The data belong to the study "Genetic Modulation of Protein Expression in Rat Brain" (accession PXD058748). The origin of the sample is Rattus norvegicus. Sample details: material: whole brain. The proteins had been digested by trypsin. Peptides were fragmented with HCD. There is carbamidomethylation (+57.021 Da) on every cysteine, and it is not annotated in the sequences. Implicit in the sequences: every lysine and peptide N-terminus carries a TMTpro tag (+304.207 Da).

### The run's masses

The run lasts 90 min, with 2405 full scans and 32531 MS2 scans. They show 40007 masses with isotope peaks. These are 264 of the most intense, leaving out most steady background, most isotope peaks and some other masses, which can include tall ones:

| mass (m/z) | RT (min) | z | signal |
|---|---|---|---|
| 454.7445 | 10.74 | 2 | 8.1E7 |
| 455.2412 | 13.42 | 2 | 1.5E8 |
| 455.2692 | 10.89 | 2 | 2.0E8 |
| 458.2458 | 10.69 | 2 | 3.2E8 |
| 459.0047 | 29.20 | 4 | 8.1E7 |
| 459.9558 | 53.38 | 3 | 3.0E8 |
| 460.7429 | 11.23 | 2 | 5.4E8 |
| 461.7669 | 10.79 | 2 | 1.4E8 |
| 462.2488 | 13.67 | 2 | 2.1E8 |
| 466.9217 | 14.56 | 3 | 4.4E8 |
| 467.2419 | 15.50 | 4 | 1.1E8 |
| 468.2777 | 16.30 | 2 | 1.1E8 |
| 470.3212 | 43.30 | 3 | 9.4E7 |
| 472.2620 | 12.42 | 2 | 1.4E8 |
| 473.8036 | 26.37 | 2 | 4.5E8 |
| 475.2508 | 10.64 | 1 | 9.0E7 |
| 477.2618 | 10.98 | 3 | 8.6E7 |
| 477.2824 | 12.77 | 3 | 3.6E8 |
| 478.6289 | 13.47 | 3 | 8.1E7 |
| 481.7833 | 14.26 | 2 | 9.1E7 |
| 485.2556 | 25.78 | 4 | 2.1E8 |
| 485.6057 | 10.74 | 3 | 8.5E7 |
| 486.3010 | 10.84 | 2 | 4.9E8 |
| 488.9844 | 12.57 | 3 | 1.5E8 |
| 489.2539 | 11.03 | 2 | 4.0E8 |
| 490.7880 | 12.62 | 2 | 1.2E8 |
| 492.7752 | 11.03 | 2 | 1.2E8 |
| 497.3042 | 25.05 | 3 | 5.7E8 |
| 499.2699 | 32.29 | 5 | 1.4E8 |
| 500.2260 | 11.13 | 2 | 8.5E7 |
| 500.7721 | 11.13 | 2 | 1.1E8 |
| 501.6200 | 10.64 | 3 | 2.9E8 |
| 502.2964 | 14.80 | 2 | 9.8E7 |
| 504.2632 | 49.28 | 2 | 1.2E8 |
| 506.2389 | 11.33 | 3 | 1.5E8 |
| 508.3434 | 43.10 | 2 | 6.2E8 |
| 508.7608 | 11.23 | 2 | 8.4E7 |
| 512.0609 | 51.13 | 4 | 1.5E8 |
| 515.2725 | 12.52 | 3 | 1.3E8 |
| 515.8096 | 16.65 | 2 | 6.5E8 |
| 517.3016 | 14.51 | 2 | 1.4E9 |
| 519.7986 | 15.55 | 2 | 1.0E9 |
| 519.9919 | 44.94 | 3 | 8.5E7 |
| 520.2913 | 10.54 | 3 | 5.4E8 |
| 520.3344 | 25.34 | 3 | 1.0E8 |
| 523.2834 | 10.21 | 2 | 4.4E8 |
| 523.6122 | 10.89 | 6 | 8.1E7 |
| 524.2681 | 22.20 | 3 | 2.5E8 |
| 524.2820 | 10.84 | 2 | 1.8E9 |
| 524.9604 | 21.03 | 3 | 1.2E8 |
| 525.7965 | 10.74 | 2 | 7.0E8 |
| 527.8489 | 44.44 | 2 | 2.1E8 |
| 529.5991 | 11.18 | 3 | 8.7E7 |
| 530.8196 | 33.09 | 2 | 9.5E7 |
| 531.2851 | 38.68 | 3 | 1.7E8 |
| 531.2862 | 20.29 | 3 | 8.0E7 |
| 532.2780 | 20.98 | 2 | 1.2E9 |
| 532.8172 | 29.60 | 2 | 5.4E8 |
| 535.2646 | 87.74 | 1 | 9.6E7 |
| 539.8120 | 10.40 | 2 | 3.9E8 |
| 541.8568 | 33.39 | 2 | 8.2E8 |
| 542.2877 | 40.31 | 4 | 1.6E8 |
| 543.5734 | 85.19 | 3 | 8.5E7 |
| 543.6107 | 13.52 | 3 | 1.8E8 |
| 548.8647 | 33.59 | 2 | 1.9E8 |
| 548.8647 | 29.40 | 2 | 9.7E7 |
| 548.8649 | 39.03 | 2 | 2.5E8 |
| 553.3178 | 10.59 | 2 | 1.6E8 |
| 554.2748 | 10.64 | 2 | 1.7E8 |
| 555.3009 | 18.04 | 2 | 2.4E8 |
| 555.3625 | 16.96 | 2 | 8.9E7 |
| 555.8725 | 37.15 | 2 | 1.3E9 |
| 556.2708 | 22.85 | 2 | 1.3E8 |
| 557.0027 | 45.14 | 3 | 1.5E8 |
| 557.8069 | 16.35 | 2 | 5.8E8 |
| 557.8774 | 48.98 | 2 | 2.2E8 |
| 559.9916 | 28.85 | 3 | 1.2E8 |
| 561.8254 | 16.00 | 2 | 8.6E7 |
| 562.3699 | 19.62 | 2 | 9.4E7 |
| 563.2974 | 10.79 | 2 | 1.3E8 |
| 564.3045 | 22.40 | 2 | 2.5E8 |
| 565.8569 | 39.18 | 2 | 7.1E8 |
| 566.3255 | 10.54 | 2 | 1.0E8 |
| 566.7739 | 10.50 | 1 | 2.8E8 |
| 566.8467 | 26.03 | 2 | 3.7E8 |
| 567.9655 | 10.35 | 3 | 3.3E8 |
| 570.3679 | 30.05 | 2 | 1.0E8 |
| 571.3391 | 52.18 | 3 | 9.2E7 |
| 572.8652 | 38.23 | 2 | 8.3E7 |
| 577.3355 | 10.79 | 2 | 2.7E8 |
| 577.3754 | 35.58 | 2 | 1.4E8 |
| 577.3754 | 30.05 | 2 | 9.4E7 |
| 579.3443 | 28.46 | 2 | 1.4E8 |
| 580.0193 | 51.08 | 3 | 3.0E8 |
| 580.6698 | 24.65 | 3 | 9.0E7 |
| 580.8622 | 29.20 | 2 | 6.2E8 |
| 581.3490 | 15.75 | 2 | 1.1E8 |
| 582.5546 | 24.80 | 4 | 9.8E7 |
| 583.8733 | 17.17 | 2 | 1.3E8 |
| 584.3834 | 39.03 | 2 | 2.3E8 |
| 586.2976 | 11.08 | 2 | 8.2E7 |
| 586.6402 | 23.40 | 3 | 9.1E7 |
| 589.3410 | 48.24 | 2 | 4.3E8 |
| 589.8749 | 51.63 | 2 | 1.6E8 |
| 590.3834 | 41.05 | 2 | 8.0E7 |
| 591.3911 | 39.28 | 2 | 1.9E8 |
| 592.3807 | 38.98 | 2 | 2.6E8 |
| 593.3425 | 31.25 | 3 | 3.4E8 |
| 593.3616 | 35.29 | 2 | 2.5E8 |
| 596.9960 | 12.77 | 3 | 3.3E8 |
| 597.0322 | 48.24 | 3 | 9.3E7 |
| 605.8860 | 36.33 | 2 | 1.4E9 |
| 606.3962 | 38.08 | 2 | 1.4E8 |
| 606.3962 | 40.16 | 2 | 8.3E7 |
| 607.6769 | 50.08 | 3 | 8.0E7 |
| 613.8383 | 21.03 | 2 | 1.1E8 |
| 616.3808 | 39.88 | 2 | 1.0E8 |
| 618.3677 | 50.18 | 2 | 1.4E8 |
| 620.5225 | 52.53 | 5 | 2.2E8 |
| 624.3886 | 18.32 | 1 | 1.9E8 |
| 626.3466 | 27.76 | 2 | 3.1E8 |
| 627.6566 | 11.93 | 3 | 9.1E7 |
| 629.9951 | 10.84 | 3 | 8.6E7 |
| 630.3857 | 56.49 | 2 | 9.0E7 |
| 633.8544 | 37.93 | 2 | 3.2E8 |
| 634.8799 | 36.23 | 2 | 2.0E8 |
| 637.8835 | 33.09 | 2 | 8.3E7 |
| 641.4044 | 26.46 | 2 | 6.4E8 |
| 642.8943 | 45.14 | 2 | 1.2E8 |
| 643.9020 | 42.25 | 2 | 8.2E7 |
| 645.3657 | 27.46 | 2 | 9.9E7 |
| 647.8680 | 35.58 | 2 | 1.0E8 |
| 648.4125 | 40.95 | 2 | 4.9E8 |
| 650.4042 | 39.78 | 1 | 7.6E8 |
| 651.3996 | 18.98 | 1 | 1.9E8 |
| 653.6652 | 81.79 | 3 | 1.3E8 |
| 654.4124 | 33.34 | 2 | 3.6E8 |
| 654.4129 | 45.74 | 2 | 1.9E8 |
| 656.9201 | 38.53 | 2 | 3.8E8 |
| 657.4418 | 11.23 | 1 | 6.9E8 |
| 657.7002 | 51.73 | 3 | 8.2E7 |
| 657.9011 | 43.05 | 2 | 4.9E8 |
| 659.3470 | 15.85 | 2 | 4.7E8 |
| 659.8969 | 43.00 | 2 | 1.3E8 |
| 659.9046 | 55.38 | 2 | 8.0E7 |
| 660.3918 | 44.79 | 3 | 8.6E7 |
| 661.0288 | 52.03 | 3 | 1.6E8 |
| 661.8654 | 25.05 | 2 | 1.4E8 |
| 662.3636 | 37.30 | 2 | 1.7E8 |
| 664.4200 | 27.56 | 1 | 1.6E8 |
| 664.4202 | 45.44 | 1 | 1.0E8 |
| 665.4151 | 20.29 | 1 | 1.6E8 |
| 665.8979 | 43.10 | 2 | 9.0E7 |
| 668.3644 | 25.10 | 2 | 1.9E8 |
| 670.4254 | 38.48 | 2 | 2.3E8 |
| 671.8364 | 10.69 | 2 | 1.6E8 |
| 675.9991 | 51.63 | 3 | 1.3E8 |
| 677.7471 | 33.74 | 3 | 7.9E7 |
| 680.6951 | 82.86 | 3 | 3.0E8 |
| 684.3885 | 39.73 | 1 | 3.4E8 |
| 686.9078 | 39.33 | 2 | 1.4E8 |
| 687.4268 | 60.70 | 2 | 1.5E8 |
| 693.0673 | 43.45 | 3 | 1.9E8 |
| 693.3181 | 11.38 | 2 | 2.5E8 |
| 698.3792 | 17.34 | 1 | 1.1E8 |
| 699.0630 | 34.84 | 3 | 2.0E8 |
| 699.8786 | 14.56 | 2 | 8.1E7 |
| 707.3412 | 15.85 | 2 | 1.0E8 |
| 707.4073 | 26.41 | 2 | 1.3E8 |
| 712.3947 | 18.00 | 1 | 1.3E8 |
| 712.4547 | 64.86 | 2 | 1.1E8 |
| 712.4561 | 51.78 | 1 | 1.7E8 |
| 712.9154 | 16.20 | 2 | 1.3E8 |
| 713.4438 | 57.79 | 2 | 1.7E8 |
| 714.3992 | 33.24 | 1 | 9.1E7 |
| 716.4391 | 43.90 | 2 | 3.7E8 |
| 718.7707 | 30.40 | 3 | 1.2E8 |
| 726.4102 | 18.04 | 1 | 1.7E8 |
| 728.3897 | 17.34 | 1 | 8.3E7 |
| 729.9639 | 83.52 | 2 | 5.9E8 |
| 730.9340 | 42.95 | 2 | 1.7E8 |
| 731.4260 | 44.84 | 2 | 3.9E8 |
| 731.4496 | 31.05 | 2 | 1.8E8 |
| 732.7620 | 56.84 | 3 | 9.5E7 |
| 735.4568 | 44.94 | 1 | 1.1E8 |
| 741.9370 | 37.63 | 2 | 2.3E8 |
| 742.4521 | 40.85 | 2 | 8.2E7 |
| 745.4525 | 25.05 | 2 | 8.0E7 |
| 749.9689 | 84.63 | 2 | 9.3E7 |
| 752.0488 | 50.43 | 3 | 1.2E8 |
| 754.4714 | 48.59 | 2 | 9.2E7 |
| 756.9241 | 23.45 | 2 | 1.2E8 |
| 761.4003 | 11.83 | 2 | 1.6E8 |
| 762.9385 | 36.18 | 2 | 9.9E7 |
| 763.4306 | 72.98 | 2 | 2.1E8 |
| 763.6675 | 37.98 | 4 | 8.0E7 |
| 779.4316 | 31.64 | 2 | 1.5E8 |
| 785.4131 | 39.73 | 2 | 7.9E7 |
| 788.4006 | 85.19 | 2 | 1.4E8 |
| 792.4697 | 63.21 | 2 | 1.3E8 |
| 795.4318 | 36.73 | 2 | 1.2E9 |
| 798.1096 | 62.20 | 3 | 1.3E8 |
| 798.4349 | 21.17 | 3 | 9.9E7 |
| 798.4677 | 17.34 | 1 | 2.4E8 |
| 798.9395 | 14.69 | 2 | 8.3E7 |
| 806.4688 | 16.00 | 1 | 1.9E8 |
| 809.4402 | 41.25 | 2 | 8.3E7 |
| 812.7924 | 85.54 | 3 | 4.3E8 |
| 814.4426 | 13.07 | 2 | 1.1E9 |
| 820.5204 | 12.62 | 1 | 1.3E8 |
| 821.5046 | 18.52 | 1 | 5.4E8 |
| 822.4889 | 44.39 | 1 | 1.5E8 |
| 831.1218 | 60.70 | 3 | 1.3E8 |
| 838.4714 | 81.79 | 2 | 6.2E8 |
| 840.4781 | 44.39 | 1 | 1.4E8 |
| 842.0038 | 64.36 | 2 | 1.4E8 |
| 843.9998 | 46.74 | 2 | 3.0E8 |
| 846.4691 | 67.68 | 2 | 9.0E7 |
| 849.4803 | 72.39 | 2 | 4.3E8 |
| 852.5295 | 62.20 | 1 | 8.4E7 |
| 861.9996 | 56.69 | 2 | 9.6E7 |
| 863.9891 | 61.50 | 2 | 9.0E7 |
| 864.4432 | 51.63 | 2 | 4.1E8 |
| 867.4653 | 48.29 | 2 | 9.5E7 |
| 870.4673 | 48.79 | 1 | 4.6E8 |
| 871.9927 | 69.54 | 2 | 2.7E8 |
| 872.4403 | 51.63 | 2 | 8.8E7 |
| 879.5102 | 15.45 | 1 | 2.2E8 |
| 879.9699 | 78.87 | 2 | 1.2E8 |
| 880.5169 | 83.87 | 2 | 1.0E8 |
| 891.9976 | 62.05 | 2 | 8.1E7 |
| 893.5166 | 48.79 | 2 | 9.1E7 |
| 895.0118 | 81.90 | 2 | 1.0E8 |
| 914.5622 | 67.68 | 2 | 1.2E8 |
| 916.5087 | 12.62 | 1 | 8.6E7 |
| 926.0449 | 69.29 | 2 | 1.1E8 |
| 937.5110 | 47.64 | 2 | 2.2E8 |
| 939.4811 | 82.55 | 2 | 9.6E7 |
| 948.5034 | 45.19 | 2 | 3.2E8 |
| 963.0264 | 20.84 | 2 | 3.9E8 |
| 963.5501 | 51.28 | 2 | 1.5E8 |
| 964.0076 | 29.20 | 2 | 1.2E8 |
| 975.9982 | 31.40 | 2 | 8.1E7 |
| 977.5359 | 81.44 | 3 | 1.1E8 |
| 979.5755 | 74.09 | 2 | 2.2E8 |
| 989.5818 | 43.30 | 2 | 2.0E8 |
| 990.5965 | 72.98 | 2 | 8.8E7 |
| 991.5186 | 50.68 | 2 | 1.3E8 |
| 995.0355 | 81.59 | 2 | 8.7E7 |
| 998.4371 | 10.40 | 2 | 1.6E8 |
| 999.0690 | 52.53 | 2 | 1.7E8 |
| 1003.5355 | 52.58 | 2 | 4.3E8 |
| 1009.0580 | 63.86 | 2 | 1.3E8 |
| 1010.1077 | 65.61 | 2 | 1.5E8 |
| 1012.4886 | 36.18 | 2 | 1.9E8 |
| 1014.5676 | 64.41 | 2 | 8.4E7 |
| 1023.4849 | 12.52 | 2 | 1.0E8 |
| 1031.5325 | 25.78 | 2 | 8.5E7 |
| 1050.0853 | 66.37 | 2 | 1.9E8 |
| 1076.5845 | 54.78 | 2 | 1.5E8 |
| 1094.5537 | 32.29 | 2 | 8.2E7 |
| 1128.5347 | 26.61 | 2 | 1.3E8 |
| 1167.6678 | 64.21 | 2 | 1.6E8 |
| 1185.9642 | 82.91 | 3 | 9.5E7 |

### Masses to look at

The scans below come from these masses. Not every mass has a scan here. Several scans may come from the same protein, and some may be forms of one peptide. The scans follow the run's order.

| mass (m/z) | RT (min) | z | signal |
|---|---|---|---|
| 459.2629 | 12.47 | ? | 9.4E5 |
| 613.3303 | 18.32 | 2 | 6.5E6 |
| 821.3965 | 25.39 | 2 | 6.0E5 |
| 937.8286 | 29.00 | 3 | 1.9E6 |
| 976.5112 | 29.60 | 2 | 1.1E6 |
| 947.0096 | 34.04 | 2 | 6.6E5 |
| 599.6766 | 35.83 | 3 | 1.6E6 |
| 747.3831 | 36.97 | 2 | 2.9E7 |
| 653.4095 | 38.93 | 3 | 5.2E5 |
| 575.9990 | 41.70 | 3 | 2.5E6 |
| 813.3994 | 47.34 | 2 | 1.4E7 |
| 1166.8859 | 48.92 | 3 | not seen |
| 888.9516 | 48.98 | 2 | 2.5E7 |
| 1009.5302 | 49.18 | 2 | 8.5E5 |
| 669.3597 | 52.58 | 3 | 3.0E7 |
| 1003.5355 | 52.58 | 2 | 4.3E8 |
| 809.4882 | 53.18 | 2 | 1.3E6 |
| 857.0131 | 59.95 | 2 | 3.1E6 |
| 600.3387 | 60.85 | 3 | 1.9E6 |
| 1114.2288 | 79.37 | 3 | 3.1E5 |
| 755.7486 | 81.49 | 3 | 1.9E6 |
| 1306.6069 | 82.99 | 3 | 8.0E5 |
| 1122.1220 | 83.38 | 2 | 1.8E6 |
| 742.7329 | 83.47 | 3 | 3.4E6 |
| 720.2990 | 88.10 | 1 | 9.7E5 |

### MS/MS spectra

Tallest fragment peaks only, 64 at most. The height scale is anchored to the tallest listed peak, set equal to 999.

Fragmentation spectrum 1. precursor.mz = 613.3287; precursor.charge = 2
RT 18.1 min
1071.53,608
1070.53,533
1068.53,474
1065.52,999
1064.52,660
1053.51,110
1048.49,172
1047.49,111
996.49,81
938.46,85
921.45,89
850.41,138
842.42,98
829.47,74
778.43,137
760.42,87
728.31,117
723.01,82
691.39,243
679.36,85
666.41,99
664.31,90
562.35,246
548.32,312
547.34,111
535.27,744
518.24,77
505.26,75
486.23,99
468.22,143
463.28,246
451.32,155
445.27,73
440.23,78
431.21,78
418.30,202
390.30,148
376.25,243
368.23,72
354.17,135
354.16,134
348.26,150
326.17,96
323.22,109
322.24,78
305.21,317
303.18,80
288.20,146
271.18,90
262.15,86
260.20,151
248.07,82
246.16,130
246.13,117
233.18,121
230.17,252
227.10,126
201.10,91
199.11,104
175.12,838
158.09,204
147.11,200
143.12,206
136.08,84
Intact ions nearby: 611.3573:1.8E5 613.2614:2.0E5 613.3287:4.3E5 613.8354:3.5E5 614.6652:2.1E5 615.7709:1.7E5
Best candidate: ASVESCIR, probability 0.99
Fragment matches: 175.12 (y1), 288.20 (y2), 535.27 (y4), 664.31 (y5), 850.41 (y7), 376.25 (b1), 463.28 (b2), 562.35 (b3), 691.39 (b4), 778.43 (b5), 938.46 (b6), 158.09 (y1-NH3), 271.18 (y2-NH3), 431.21 (y3-NH3), 518.24 (y4-NH3), 445.27 (b2-H2O), 760.42 (b5-H2O), 348.26 (a1), 305.21 (whole tag)

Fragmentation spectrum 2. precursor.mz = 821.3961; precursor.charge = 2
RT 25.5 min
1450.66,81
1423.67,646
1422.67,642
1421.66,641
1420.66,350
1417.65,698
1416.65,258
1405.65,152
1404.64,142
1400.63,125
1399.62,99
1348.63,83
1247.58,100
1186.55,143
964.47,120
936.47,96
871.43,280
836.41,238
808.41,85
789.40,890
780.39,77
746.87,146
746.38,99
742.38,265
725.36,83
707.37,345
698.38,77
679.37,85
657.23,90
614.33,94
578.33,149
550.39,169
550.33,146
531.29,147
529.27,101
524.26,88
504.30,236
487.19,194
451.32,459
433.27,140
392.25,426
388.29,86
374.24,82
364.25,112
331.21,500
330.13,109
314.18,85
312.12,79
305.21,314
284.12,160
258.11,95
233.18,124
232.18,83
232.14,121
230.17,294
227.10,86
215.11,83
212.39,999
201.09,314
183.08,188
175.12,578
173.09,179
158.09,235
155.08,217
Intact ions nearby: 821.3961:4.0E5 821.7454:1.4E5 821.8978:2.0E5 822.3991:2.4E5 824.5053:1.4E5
Best candidate: SWEEQM[Oxidation]AEVGR, probability 0.99
Fragment matches: 175.12 (y1), 232.14 (y2), 331.21 (y3), 531.29 (y5), 392.25 (b1), 578.33 (b2), 707.37 (b3), 836.41 (b4), 964.47 (b5), 158.09 (y1-NH3), 215.11 (y2-NH3), 314.18 (y3-NH3), 614.33 (y6-CH4SO), 742.38 (y7-CH4SO), 871.43 (y8-CH4SO), 1186.55 (y10-CH4SO), 1247.58 (b8-CH4SO), 1450.66 (b10-NH3), 364.25 (a1), 550.33 (a2), 679.37 (a3), 808.41 (a4), 936.47 (a5), 789.40 (precursor-CH4SO++), 305.21 (whole tag)

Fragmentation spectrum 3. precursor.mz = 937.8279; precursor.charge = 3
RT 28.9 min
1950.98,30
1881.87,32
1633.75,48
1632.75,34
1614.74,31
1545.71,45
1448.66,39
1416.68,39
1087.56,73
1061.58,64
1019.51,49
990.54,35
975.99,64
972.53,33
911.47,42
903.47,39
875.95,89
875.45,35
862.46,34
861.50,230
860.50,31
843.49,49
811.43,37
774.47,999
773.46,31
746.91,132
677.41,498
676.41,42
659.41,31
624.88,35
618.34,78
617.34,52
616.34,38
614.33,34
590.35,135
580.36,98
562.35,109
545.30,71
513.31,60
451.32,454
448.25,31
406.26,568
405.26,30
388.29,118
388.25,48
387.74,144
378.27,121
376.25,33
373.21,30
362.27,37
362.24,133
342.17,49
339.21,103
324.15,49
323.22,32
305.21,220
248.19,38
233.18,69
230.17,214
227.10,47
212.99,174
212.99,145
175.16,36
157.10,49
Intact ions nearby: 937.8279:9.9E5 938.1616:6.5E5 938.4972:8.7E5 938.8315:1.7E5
Best candidate: TPSPKEEDEEAESPPEK, probability 0.99
Fragment matches: 451.32 (y1), 580.36 (y2), 677.41 (y3), 339.21 (y3++), 774.47 (y4), 387.74 (y4++), 861.50 (y5), 990.54 (y6), 1061.58 (y7), 406.26 (b1), 590.35 (b3), 624.88 (b6++), 746.91 (b8++), 811.43 (b9++), 875.95 (b10++), 911.47 (b11++), 1950.98 (b12), 975.99 (b12++), 1019.51 (b13++), 659.41 (y3-H2O), 843.49 (y5-H2O), 972.53 (y6-H2O), 1416.68 (y10-H2O), 1545.71 (y11-H2O), 378.27 (a1), 562.35 (a3), 227.10 (int. PE), 324.15 (int. PPE), 903.47 (int. PKEED), 305.21 (whole tag)

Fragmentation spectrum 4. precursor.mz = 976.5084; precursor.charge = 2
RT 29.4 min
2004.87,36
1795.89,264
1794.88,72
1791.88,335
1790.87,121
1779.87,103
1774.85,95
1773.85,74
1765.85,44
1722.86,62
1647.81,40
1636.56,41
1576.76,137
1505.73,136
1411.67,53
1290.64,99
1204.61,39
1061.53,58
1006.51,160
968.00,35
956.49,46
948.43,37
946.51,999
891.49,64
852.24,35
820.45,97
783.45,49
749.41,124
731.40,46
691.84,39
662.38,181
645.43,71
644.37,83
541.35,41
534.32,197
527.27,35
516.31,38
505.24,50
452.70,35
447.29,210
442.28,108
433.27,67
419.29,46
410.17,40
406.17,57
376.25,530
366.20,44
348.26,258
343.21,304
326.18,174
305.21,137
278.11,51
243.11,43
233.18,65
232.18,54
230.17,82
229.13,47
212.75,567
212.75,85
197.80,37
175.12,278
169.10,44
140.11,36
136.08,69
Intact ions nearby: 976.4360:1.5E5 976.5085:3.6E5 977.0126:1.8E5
Best candidate: AASQSAADYNQVVPAR, probability 0.99
Fragment matches: 175.12 (y1), 343.21 (y3), 442.28 (y4), 541.35 (y5), 783.45 (y7), 946.51 (y8), 1061.53 (y9), 1290.64 (y12), 1505.73 (y14), 1576.76 (y15), 376.25 (b1), 447.29 (b2), 534.32 (b3), 662.38 (b4), 749.41 (b5), 820.45 (b6), 891.49 (b7), 1006.51 (b8), 1411.67 (b11), 229.13 (y2-NH3), 326.18 (y3-NH3), 516.31 (b3-H2O), 644.37 (b4-H2O), 731.40 (b5-H2O), 348.26 (a1), 419.29 (a2), 968.00 (precursor-NH3++), 169.10 (int. PA), 243.11 (int. NQ), 278.11 (int. YN), 406.17 (int. YNQ), 505.24 (int. YNQV), 136.08 (Y immonium), 305.21 (whole tag)

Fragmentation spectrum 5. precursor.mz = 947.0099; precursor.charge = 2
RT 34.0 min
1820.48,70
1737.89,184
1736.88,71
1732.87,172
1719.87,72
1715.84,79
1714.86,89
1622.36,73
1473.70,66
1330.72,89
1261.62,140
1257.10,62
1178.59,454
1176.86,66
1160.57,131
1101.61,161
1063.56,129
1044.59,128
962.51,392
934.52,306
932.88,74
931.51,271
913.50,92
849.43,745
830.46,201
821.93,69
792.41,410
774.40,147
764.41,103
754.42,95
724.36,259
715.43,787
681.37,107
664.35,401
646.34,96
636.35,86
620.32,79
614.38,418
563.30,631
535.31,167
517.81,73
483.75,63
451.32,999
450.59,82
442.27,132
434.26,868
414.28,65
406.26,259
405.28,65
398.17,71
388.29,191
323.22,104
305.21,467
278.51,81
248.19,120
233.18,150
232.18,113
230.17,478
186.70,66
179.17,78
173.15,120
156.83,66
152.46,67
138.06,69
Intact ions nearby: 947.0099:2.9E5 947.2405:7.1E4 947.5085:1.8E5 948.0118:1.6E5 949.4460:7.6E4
Best candidate: EETQGITDTYK, probability 0.99
Fragment matches: 451.32 (y1), 614.38 (y2), 715.43 (y3), 830.46 (y4), 931.51 (y5), 1044.59 (y6), 1101.61 (y7), 1330.72 (y9), 434.26 (b1), 563.30 (b2), 664.35 (b3), 792.41 (b4), 849.43 (b5), 962.51 (b6), 1063.56 (b7), 1178.59 (b8), 913.50 (y5-H2O), 646.34 (b3-H2O), 774.40 (b4-H2O), 1160.57 (b8-H2O), 1261.62 (b9-H2O), 406.26 (a1), 535.31 (a2), 636.35 (a3), 764.41 (a4), 934.52 (a6), 305.21 (whole tag)

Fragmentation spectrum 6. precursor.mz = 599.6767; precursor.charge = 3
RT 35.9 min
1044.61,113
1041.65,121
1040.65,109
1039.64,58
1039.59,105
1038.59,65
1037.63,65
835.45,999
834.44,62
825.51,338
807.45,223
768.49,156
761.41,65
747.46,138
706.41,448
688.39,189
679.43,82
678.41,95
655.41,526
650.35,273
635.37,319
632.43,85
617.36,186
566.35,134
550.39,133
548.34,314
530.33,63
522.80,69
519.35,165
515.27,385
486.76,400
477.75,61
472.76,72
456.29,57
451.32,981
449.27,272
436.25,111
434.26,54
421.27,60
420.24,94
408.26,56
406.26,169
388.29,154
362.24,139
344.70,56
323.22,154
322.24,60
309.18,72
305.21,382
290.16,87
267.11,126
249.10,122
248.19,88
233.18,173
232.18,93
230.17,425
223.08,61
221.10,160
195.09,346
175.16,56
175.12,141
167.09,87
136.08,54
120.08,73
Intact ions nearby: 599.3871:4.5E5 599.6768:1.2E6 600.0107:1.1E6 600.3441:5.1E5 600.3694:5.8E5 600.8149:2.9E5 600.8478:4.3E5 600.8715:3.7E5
Best candidate: GSVSAEHGLGFK, probability 0.99
Fragment matches: 451.32 (y1), 655.41 (y3), 768.49 (y4), 825.51 (y5), 362.24 (b1), 449.27 (b2), 548.34 (b3), 635.37 (b4), 706.41 (b5), 835.45 (b6), 486.76 (b7++), 515.27 (b8++), 530.33 (b3-H2O), 617.36 (b4-H2O), 688.39 (b5-H2O), 477.75 (b7-H2O++), 421.27 (a2), 678.41 (a5), 807.45 (a6), 167.09 (int. HG-CO), 195.09 (int. HG), 249.10 (int. EH-H2O), 267.11 (int. EH), 120.08 (F immonium), 305.21 (whole tag)

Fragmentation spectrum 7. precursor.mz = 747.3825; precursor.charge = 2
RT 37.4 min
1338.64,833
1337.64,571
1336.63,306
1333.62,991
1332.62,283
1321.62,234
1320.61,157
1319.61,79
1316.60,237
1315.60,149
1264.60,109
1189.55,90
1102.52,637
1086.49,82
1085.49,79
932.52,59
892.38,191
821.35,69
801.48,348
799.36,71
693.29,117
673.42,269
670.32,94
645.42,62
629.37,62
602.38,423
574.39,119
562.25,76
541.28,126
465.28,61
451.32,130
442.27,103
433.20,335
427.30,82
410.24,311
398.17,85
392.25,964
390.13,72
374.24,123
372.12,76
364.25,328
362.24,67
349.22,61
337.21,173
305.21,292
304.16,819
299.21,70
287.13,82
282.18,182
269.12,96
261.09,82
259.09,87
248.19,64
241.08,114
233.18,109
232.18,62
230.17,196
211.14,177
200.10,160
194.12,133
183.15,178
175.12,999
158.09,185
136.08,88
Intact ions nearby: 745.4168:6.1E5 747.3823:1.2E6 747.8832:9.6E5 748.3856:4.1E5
Best candidate: SPLAQMEEER, probability 0.99
Fragment matches: 175.12 (y1), 304.16 (y2), 433.20 (y3), 562.25 (y4), 693.29 (y5), 821.35 (y6), 892.38 (y7), 1102.52 (y9), 392.25 (b1), 602.38 (b3), 673.42 (b4), 801.48 (b5), 932.52 (b6), 158.09 (y1-NH3), 287.13 (y2-NH3), 1085.49 (y9-NH3), 364.25 (a1), 574.39 (a3), 645.42 (a4), 183.15 (int. PL-CO), 200.10 (int. AQ), 211.14 (int. PL), 241.08 (int. EE-H2O), 259.09 (int. EE), 261.09 (int. ME), 282.18 (int. PLA), 372.12 (int. MEE-H2O), 390.13 (int. MEE), 410.24 (int. PLAQ), 541.28 (int. PLAQM), 670.32 (int. PLAQME), 305.21 (whole tag), 1086.49 (y9-NH3 13C)

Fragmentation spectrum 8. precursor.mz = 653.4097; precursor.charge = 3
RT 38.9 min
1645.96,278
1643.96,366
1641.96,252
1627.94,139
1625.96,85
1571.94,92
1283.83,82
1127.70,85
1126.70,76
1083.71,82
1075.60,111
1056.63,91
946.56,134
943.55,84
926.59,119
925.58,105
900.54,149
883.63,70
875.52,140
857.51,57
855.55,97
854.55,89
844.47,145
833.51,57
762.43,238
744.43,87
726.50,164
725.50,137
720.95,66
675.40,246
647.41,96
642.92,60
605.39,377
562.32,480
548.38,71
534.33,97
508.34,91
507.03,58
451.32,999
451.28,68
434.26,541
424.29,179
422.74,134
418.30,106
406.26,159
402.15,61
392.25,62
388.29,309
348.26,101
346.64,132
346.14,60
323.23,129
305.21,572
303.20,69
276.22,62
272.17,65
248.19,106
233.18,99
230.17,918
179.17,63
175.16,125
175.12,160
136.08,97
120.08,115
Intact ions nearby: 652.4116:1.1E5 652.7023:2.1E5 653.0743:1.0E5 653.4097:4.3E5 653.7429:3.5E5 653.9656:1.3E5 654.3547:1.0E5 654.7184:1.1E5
Best candidate: EQISLAEKK, probability 0.99
Fragment matches: 451.32 (y1), 883.63 (y2), 1083.71 (y4), 1283.83 (y6), 434.26 (b1), 562.32 (b2), 675.40 (b3), 762.43 (b4), 875.52 (b5), 946.56 (b6), 1075.60 (b7), 744.43 (b4-H2O), 857.51 (b5-H2O), 406.26 (a1), 534.33 (a2), 647.41 (precursor-H2O+++), 305.21 (whole tag)

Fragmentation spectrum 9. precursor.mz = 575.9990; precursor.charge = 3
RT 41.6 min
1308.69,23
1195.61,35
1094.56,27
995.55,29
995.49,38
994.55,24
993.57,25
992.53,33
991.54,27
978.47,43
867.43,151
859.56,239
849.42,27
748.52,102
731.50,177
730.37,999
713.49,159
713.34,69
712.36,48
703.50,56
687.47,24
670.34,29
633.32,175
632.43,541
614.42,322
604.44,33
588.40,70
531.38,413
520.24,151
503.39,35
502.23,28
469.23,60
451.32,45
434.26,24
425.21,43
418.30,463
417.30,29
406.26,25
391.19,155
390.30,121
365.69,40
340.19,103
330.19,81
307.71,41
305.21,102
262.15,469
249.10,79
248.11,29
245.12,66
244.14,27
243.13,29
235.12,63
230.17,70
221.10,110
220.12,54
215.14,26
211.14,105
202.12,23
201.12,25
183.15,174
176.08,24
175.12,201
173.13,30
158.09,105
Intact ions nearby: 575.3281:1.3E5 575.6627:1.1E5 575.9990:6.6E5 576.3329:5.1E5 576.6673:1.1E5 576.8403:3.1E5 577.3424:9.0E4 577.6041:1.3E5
Best candidate: LLTVQHPLEESR, probability 0.99
Fragment matches: 175.12 (y1), 262.15 (y2), 391.19 (y3), 520.24 (y4), 633.32 (y5), 730.37 (y6), 365.69 (y6++), 867.43 (y7), 995.49 (y8), 1094.56 (y9), 1195.61 (y10), 1308.69 (y11), 418.30 (b1), 531.38 (b2), 632.43 (b3), 731.50 (b4), 859.56 (b5), 158.09 (y1-NH3), 244.14 (y2-H2O), 245.12 (y2-NH3), 502.23 (y4-H2O), 712.36 (y6-H2O), 713.34 (y6-NH3), 849.42 (y7-H2O), 425.21 (y7-H2O++), 978.47 (y8-NH3), 614.42 (b3-H2O), 713.49 (b4-H2O), 390.30 (a1), 503.39 (a2), 604.44 (a3), 703.50 (a4), 173.13 (int. TV-CO), 183.15 (int. PL-CO), 201.12 (int. TV), 211.14 (int. PL), 215.14 (int. LT), 235.12 (int. HP), 243.13 (int. LE), 340.19 (int. PLE), 469.23 (int. PLEE), 305.21 (whole tag)

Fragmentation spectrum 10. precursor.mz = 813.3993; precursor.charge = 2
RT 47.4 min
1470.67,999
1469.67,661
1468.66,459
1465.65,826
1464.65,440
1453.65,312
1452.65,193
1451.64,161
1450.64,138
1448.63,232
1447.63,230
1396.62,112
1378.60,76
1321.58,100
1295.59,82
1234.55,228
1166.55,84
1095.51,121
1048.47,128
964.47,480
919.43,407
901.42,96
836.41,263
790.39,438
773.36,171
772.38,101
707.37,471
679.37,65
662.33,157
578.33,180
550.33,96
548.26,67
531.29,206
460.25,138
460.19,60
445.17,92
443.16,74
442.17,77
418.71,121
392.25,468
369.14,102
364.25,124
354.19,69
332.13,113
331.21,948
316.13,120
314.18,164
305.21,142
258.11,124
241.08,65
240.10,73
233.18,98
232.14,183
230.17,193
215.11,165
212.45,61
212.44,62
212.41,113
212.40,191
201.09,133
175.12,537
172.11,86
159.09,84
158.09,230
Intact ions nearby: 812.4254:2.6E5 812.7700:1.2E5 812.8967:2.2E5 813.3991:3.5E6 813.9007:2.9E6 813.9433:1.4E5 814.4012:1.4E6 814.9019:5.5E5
Against scan 2, the neutral mass is about 15.99 Da lighter. Shared peaks include that scan's b2, b3, b4, b5, y1, y2, y3 and y5.
Best candidate: SWEEQMAEVGR, probability 0.99
Fragment matches: 175.12 (y1), 232.14 (y2), 331.21 (y3), 460.25 (y4), 531.29 (y5), 662.33 (y6), 790.39 (y7), 919.43 (y8), 1048.47 (y9), 1234.55 (y10), 392.25 (b1), 578.33 (b2), 707.37 (b3), 836.41 (b4), 964.47 (b5), 1095.51 (b6), 1166.55 (b7), 1295.59 (b8), 158.09 (y1-NH3), 215.11 (y2-NH3), 314.18 (y3-NH3), 772.38 (y7-H2O), 773.36 (y7-NH3), 901.42 (y8-H2O), 364.25 (a1), 550.33 (a2), 679.37 (a3), 201.09 (int. AE), 240.10 (int. EQ-H2O), 258.11 (int. EQ), 316.13 (int. WE), 332.13 (int. MAE), 445.17 (int. WEE), 460.19 (int. EQMA), 159.09 (W immonium), 305.21 (whole tag)

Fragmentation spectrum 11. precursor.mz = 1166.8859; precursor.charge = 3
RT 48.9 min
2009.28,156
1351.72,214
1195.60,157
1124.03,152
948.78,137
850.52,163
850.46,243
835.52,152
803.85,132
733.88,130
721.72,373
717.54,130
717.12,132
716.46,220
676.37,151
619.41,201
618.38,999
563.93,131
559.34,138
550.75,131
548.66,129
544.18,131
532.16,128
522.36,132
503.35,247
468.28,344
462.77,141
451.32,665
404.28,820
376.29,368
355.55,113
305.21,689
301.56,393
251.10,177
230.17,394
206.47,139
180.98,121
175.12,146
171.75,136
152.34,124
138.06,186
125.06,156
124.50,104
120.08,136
Best candidate: VVDYSQFQESDDADEDYGRDSGPPAK, probability 0.90
Fragment matches: 451.32 (y1), 522.36 (y2), 619.41 (y3), 716.46 (y4), 1351.72 (y10), 676.37 (y10++), 733.88 (y11++), 404.28 (b1), 503.35 (b2), 618.38 (b3), 850.46 (b5-H2O), 376.29 (a1), 251.10 (int. YS), 120.08 (F immonium), 305.21 (whole tag)

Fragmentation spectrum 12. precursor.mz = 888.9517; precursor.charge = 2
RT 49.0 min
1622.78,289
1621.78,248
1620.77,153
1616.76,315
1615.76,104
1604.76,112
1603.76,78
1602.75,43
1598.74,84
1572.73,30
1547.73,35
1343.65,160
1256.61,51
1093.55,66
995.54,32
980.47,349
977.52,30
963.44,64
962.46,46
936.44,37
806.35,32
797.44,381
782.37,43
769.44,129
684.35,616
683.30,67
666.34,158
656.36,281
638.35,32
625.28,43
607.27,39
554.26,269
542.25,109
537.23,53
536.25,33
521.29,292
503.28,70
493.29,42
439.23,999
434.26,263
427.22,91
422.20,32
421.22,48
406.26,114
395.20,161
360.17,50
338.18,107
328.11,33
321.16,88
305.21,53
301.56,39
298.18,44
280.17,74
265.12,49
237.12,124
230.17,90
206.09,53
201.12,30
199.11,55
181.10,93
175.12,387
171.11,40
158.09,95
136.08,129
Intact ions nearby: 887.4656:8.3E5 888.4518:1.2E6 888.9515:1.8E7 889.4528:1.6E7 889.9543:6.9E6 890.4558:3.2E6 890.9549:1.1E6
Best candidate: ESYIPTVEDTYR, probability 0.99
Fragment matches: 175.12 (y1), 338.18 (y2), 439.23 (y3), 554.26 (y4), 683.30 (y5), 782.37 (y6), 980.47 (y8), 1093.55 (y9), 1256.61 (y10), 1343.65 (y11), 434.26 (b1), 521.29 (b2), 684.35 (b3), 797.44 (b4), 995.54 (b6), 158.09 (y1-NH3), 321.16 (y2-NH3), 421.22 (y3-H2O), 422.20 (y3-NH3), 536.25 (y4-H2O), 537.23 (y4-NH3), 962.46 (y8-H2O), 963.44 (y8-NH3), 503.28 (b2-H2O), 666.34 (b3-H2O), 977.52 (b6-H2O), 406.26 (a1), 493.29 (a2), 656.36 (a3), 769.44 (a4), 171.11 (int. PT-CO), 181.10 (int. PT-H2O), 199.11 (int. PT), 201.12 (int. TV), 237.12 (int. TY-CO), 265.12 (int. TY), 280.17 (int. PTV-H2O), 298.18 (int. PTV), 427.22 (int. PTVE), 542.25 (int. PTVED), 136.08 (Y immonium), 305.21 (whole tag)

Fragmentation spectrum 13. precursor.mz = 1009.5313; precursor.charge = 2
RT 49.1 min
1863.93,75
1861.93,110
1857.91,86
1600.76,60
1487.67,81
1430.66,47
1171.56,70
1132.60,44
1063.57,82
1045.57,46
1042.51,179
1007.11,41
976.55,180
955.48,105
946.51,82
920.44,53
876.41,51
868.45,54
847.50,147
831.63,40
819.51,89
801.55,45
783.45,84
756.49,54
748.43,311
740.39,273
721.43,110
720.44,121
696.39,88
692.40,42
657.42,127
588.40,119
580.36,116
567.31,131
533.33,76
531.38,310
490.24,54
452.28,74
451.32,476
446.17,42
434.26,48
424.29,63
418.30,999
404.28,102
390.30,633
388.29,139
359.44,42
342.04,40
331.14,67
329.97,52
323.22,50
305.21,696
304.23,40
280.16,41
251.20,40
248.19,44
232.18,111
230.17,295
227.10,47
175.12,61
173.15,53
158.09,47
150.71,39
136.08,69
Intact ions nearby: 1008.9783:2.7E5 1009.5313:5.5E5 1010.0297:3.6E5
Best candidate: ILGCVESSQCEK, probability 0.99
Fragment matches: 451.32 (y1), 580.36 (y2), 740.39 (y3), 868.45 (y4), 955.48 (y5), 1042.51 (y6), 1171.56 (y7), 1430.66 (y9), 1487.67 (y10), 1600.76 (y11), 418.30 (b1), 531.38 (b2), 588.40 (b3), 748.43 (b4), 847.50 (b5), 976.55 (b6), 1063.57 (b7), 1045.57 (b7-H2O), 1132.60 (b8-H2O), 390.30 (a1), 720.44 (a4), 819.51 (a5), 331.14 (int. LGC), 446.17 (int. GCVE), 305.21 (whole tag)

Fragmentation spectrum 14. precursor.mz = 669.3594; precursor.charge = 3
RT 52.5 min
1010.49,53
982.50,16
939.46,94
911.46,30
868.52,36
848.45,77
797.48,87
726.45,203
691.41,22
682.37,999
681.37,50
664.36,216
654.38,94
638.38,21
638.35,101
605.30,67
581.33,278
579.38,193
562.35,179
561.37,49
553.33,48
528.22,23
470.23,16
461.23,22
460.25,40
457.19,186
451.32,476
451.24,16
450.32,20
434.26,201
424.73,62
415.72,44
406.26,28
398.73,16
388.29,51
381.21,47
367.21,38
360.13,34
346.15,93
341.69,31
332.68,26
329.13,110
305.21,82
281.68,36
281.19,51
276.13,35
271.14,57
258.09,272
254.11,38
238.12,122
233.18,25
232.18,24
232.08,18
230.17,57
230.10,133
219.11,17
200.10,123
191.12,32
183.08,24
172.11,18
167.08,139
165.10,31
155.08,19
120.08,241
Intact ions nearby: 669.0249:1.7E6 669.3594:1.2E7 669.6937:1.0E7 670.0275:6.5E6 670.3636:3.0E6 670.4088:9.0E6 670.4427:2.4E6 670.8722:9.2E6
Best candidate: EFTPCAQAAFQK, probability 0.99
Fragment matches: 451.32 (y1), 579.38 (y2), 726.45 (y3), 797.48 (y4), 868.52 (y5), 434.26 (b1), 581.33 (b2), 682.37 (b3), 939.46 (b5), 1010.49 (b6), 561.37 (y2-H2O), 562.35 (y2-NH3), 281.68 (y2-NH3++), 664.36 (b3-H2O), 406.26 (a1), 553.33 (a2), 654.38 (a3), 911.46 (a5), 982.50 (a6), 172.11 (int. AQ-CO), 191.12 (int. AF-CO), 200.10 (int. AQ), 219.11 (int. AF), 230.10 (int. PC-CO), 232.08 (int. CA), 258.09 (int. PC), 271.14 (int. AQA), 276.13 (int. FQ), 329.13 (int. PCA), 360.13 (int. CAQ), 457.19 (int. PCAQ), 528.22 (int. PCAQA), 120.08 (F immonium), 305.21 (whole tag)

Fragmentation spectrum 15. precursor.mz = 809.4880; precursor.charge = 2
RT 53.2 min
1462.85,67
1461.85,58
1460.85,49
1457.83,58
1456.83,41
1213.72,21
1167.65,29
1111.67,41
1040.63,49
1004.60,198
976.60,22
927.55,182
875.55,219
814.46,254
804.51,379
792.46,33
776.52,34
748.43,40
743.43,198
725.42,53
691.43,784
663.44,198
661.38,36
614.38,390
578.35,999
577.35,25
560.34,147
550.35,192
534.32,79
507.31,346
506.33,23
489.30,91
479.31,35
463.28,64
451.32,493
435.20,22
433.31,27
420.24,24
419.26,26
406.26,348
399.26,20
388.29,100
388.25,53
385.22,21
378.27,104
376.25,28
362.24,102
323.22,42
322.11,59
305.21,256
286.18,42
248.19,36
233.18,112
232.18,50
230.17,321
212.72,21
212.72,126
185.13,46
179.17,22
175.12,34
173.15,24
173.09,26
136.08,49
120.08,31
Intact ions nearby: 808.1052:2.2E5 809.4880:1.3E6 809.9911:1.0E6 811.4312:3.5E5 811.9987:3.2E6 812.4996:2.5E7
Best candidate: TTAIIAEYK, probability 0.99
Fragment matches: 451.32 (y1), 614.38 (y2), 743.43 (y3), 814.46 (y4), 927.55 (y5), 1040.63 (y6), 1111.67 (y7), 406.26 (b1), 507.31 (b2), 578.35 (b3), 691.43 (b4), 804.51 (b5), 875.55 (b6), 1004.60 (b7), 1167.65 (b8), 433.31 (y1-H2O), 725.42 (y3-H2O), 489.30 (b2-H2O), 560.34 (b3-H2O), 378.27 (a1), 479.31 (a2), 550.35 (a3), 663.44 (a4), 776.52 (a5), 976.60 (a7), 173.09 (int. TA), 185.13 (int. AI), 286.18 (int. TAI), 399.26 (int. TAII), 136.08 (Y immonium), 305.21 (whole tag)

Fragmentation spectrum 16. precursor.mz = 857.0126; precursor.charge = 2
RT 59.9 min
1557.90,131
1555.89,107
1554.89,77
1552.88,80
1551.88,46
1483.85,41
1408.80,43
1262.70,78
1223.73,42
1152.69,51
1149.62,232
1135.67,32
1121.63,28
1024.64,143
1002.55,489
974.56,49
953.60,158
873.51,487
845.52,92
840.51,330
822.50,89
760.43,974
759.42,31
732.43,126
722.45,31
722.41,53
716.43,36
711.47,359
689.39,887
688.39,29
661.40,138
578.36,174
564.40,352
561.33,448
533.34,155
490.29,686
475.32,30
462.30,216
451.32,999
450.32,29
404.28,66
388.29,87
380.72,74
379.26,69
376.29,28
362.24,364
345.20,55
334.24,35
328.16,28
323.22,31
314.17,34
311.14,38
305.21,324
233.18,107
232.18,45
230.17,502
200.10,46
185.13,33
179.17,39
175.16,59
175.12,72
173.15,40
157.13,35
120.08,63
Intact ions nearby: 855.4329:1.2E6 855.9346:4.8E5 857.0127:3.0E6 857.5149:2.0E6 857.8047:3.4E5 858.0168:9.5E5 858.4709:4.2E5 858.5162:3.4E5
Best candidate: GQAQAIEFLK, probability 0.99
Fragment matches: 451.32 (y1), 564.40 (y2), 711.47 (y3), 840.51 (y4), 953.60 (y5), 1024.64 (y6), 1152.69 (y7), 1223.73 (y8), 362.24 (b1), 490.29 (b2), 561.33 (b3), 689.39 (b4), 760.43 (b5), 873.51 (b6), 1002.55 (b7), 1149.62 (b8), 1262.70 (b9), 822.50 (y4-H2O), 1135.67 (y7-NH3), 334.24 (a1), 462.30 (a2), 533.34 (a3), 661.40 (a4), 732.43 (a5), 845.52 (a6), 974.56 (a7), 1121.63 (a8), 157.13 (int. AI-CO), 185.13 (int. AI), 200.10 (int. QA), 314.17 (int. AIE), 328.16 (int. QAQ), 120.08 (F immonium), 305.21 (whole tag)

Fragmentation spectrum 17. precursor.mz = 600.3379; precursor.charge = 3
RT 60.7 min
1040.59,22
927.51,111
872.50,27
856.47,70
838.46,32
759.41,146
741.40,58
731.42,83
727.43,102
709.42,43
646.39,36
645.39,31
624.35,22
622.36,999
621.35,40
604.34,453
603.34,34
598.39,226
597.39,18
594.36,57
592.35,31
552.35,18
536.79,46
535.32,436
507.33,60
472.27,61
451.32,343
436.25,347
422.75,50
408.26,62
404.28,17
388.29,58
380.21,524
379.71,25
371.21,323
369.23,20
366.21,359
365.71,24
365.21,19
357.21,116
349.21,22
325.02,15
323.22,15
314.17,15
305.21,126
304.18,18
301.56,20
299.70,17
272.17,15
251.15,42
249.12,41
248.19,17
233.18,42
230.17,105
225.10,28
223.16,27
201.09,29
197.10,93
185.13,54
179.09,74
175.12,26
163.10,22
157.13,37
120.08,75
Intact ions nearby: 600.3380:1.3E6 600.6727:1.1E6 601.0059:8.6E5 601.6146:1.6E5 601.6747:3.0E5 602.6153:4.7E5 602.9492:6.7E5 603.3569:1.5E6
Best candidate: MVSHLAEEFK, probability 0.99
Fragment matches: 451.32 (y1), 598.39 (y2), 299.70 (y2++), 727.43 (y3), 856.47 (y4), 927.51 (y5), 1040.59 (y6), 436.25 (b1), 535.32 (b2), 622.36 (b3), 759.41 (b4), 380.21 (b4++), 872.50 (b5), 472.27 (b6++), 536.79 (b7++), 709.42 (y3-H2O), 838.46 (y4-H2O), 604.34 (b3-H2O), 741.40 (b4-H2O), 371.21 (b4-H2O++), 408.26 (a1), 507.33 (a2), 594.36 (a3), 731.42 (a4), 157.13 (int. LA-CO), 185.13 (int. LA), 197.10 (int. SH-CO), 201.09 (int. AE), 223.16 (int. HL-CO), 225.10 (int. SH), 251.15 (int. HL), 314.17 (int. LAE), 120.08 (F immonium), 305.21 (whole tag)

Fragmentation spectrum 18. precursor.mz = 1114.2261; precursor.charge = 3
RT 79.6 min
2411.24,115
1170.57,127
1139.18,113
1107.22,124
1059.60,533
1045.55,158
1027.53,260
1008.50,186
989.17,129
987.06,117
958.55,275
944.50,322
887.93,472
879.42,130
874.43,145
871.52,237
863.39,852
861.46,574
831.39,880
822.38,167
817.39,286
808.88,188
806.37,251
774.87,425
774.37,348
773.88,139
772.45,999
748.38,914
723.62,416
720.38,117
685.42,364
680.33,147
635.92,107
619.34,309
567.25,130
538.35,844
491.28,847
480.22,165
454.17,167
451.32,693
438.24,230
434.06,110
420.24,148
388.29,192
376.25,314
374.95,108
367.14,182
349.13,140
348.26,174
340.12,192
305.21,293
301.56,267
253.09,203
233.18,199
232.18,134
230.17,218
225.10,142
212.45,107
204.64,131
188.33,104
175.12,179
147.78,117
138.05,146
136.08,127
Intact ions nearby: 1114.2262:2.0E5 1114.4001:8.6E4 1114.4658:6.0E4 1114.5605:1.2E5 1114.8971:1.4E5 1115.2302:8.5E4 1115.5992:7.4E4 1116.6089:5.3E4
Best candidate: ADQELM[Oxidation]TYSHDNIICGITSVSFSK, probability 0.99
Fragment matches: 451.32 (y1), 538.35 (y2), 685.42 (y3), 772.45 (y4), 871.52 (y5), 958.55 (y6), 1059.60 (y7), 376.25 (b1), 491.28 (b2), 619.34 (b3), 748.38 (b4), 861.46 (b5), 1008.50 (b6), 806.37 (b11++), 863.39 (b12++), 944.50 (b6-CH4SO), 1045.55 (b7-CH4SO), 348.26 (a1), 720.38 (a4), 225.10 (int. SH), 253.09 (int. HD), 340.12 (int. SHD), 367.14 (int. HDN), 454.17 (int. SHDN), 480.22 (int. HDNI), 136.08 (Y immonium), 305.21 (whole tag)

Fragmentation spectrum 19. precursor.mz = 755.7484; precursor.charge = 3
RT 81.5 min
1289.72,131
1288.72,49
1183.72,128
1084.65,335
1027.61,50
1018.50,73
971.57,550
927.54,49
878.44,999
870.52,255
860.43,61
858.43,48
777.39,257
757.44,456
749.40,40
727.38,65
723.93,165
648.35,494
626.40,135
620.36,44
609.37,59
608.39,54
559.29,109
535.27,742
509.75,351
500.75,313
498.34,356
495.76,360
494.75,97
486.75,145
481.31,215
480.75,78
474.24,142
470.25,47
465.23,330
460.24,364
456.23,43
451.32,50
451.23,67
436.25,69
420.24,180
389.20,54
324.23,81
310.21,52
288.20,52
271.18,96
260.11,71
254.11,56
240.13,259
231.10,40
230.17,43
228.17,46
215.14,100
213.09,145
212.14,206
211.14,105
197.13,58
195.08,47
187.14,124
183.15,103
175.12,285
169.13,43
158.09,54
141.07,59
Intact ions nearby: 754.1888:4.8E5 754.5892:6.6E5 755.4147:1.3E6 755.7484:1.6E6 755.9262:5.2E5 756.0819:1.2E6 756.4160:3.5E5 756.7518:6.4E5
Best candidate: DDLEM[Oxidation]SAVITIMQPILR, probability 0.90
Fragment matches: 175.12 (y1), 288.20 (y2), 498.34 (y4), 626.40 (y5), 757.44 (y6), 870.52 (y7), 971.57 (y8), 1084.65 (y9), 1183.72 (y10), 420.24 (b1), 535.27 (b2), 648.35 (b3), 777.39 (b4), 158.09 (y1-NH3), 271.18 (y2-NH3), 481.31 (y4-NH3), 609.37 (y5-NH3), 860.43 (b5-CH4SO), 1018.50 (b7-CH4SO), 620.36 (a3), 749.40 (a4), 183.15 (int. PI-CO), 187.14 (int. IT-CO), 197.13 (int. IT-H2O), 211.14 (int. PI), 215.14 (int. IT), 260.11 (int. MQ), 324.23 (int. PIL), 470.25 (int. IMQP), 474.24 (int. TIMQ)

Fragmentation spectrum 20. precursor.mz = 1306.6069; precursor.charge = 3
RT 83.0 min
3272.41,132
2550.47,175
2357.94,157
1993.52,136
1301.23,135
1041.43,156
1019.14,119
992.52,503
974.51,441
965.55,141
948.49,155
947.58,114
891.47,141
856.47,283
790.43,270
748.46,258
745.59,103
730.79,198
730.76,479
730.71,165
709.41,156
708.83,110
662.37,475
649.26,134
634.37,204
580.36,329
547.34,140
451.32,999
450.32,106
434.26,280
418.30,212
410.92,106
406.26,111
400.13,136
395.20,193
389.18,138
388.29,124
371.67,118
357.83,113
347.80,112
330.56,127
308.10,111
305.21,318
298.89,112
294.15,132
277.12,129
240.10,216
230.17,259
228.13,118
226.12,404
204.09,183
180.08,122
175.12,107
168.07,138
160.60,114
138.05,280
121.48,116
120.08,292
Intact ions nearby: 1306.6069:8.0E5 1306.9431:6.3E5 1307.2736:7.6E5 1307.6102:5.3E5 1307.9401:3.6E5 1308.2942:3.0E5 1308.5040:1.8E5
Best candidate: ELDQTTPQYMENMEQVFEQCQQFEEK, probability 0.90
Fragment matches: 451.32 (y1), 580.36 (y2), 709.41 (y3), 856.47 (y4), 434.26 (b1), 547.34 (b2), 662.37 (b3), 790.43 (b4), 891.47 (b5), 992.52 (b6), 974.51 (b6-H2O), 406.26 (a1), 634.37 (a3), 389.18 (int. PQY), 649.26 (int. PQYME), 120.08 (F immonium), 305.21 (whole tag)

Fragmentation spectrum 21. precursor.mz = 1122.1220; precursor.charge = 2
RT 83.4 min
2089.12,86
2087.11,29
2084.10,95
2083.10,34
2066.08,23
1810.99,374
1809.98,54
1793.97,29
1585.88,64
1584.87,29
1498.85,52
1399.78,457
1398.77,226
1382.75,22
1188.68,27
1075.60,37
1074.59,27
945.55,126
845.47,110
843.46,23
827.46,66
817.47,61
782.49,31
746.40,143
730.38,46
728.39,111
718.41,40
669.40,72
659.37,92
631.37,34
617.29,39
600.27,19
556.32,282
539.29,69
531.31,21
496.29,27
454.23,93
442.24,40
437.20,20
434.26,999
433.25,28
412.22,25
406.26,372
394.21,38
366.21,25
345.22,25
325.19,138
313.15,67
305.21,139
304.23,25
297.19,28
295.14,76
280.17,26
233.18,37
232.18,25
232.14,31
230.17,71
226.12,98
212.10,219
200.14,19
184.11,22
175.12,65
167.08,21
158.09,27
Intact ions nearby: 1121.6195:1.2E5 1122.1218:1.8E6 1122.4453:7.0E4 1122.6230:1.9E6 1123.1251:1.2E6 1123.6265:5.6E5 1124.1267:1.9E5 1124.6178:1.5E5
Best candidate: EPQSVPNIEYLLPNIGR, probability 0.99
Fragment matches: 175.12 (y1), 232.14 (y2), 345.22 (y3), 556.32 (y5), 669.40 (y6), 782.49 (y7), 945.55 (y8), 1074.59 (y9), 1398.77 (y12), 1584.87 (y14), 1809.98 (y16), 434.26 (b1), 531.31 (b2), 659.37 (b3), 746.40 (b4), 845.47 (b5), 158.09 (y1-NH3), 442.24 (y4-NH3), 539.29 (y5-NH3), 728.39 (b4-H2O), 827.46 (b5-H2O), 406.26 (a1), 631.37 (a3), 718.41 (a4), 817.47 (a5), 184.11 (int. PN-CO), 212.10 (int. PN), 226.12 (int. PQ), 295.14 (int. PQS-H2O), 313.15 (int. PQS), 325.19 (int. PNI), 412.22 (int. PQSV), 454.23 (int. PNIE), 617.29 (int. PNIEY), 730.38 (int. PNIEYL), 305.21 (whole tag)

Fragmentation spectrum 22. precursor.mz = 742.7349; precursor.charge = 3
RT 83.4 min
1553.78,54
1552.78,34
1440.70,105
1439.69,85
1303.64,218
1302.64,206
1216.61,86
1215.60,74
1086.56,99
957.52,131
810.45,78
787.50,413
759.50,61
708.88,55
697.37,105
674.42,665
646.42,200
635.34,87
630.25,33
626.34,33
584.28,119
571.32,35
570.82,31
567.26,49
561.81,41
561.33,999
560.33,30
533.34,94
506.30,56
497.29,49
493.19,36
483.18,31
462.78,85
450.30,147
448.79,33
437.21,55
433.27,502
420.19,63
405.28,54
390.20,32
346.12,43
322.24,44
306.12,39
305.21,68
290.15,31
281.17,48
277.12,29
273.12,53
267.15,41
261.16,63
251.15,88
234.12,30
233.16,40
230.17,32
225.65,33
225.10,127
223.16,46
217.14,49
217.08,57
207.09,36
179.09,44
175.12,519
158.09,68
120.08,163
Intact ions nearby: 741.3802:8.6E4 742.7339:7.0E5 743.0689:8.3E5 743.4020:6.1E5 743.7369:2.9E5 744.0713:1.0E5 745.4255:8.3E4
Best candidate: QQILHSEEFLIFFDR, probability 0.99
Fragment matches: 175.12 (y1), 290.15 (y2), 437.21 (y3), 584.28 (y4), 697.37 (y5), 810.45 (y6), 957.52 (y7), 1086.56 (y8), 1215.60 (y9), 1302.64 (y10), 1439.69 (y11), 1552.78 (y12), 433.27 (b1), 561.33 (b2), 674.42 (b3), 787.50 (b4), 462.78 (b5++), 506.30 (b6++), 570.82 (b7++), 635.34 (b8++), 708.88 (b9++), 158.09 (y1-NH3), 273.12 (y2-NH3), 420.19 (y3-NH3), 567.26 (y4-NH3), 497.29 (b6-H2O++), 561.81 (b7-H2O++), 626.34 (b8-H2O++), 405.28 (a1), 533.34 (a2), 646.42 (a3), 759.50 (a4), 207.09 (int. HS-H2O), 217.08 (int. SE), 223.16 (int. LH-CO), 225.10 (int. HS), 233.16 (int. FL-CO), 251.15 (int. LH), 261.16 (int. FL), 277.12 (int. EF), 346.12 (int. SEE), 390.20 (int. EFL), 483.18 (int. HSEE), 493.19 (int. SEEF), 120.08 (F immonium), 305.21 (whole tag), 571.32 (b7++ 13C), 1216.61 (y9 13C), 1303.64 (y10 13C), 1440.70 (y11 13C), 1553.78 (y12 13C)

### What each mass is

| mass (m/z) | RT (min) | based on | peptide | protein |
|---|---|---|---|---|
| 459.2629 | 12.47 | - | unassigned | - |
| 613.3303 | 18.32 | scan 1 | ASVESCIR | Itpr1 (or a close relative) |
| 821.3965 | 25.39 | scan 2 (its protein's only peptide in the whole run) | SWEEQM[Oxidation]AEVGR | Tfam (rests on one peptide) |
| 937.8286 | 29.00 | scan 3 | TPSPKEEDEEAESPPEK | Nucks1 |
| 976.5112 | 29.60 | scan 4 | AASQSAADYNQVVPAR | Arhgap21 |
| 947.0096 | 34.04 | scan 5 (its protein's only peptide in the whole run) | EETQGITDTYK | Slc33a1 (rests on one peptide) |
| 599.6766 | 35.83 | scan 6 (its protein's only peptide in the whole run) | GSVSAEHGLGFK | D2hgdh (rests on one peptide) |
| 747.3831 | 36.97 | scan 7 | SPLAQMEEER | Septin7 |
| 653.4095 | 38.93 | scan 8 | EQISLAEKK | Clip2 |
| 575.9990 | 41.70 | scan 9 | LLTVQHPLEESR | Scyl2 |
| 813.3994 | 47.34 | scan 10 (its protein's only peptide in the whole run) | SWEEQMAEVGR | Tfam (rests on one peptide) |
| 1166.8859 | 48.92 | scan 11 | VVDYSQFQESDDADEDYGRDSGPPAK | Nucks1 |
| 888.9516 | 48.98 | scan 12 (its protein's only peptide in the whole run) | ESYIPTVEDTYR | Diras2 (rests on one peptide) |
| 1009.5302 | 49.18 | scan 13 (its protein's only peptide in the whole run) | ILGCVESSQCEK | Zfp483 (rests on one peptide) |
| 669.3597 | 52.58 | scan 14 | EFTPCAQAAFQK | Hemoglobin subunit beta-2 (P11517) (or a close relative) |
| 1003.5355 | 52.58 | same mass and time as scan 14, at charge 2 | EFTPCAQAAFQK | Hemoglobin subunit beta-2 (P11517) (or a close relative) |
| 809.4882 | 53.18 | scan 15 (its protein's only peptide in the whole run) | TTAIIAEYK | Rabgap1l (rests on one peptide) |
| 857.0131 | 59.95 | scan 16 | GQAQAIEFLK | Clip2 |
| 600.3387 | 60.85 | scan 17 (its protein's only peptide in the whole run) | MVSHLAEEFK | Hspa2 (rests on one peptide) |
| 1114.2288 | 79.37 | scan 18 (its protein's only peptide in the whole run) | ADQELM[Oxidation]TYSHDNIICGITSVSFSK | Gnb1 (rests on one peptide) |
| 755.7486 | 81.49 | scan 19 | DDLEM[Oxidation]SAVITIMQPILR | Itpr1 |
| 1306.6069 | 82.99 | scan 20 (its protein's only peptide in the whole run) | ELDQTTPQYMENMEQVFEQCQQFEEK | Pacsin2 (rests on one peptide) |
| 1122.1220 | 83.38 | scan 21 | EPQSVPNIEYLLPNIGR | a variant or close relative of Arhgap21 |
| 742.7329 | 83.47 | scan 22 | QQILHSEEFLIFFDR | Dync1i1 |
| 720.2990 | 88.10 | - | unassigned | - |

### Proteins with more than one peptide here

- Scans 1 and 19: 2 peptides of Inositol 1,4,5-trisphosphate-gated calcium channel ITPR1 (Itpr1, P29994). These scans cover residues 1531-1538 and 1955-1971 of its 2750 residues. 1 of the peptides could also come from a close relative.
- Scans 3 and 11: 2 peptides of Nuclear ubiquitous casein and cyclin-dependent kinase substrate 1 (Nucks1, Q9EPJ0). These scans cover residues 10-35 and 202-218 of its 243 residues.
- Scans 4 and 21: 2 peptides of Rho GTPase-activating protein 21 (Arhgap21, A0A8I6GDA1) or of its close relatives.
- Scans 8 and 16: 2 peptides of CAP-Gly domain-containing linker protein 2 (Clip2, O55156). These scans cover residues 744-762 of its 1046 residues.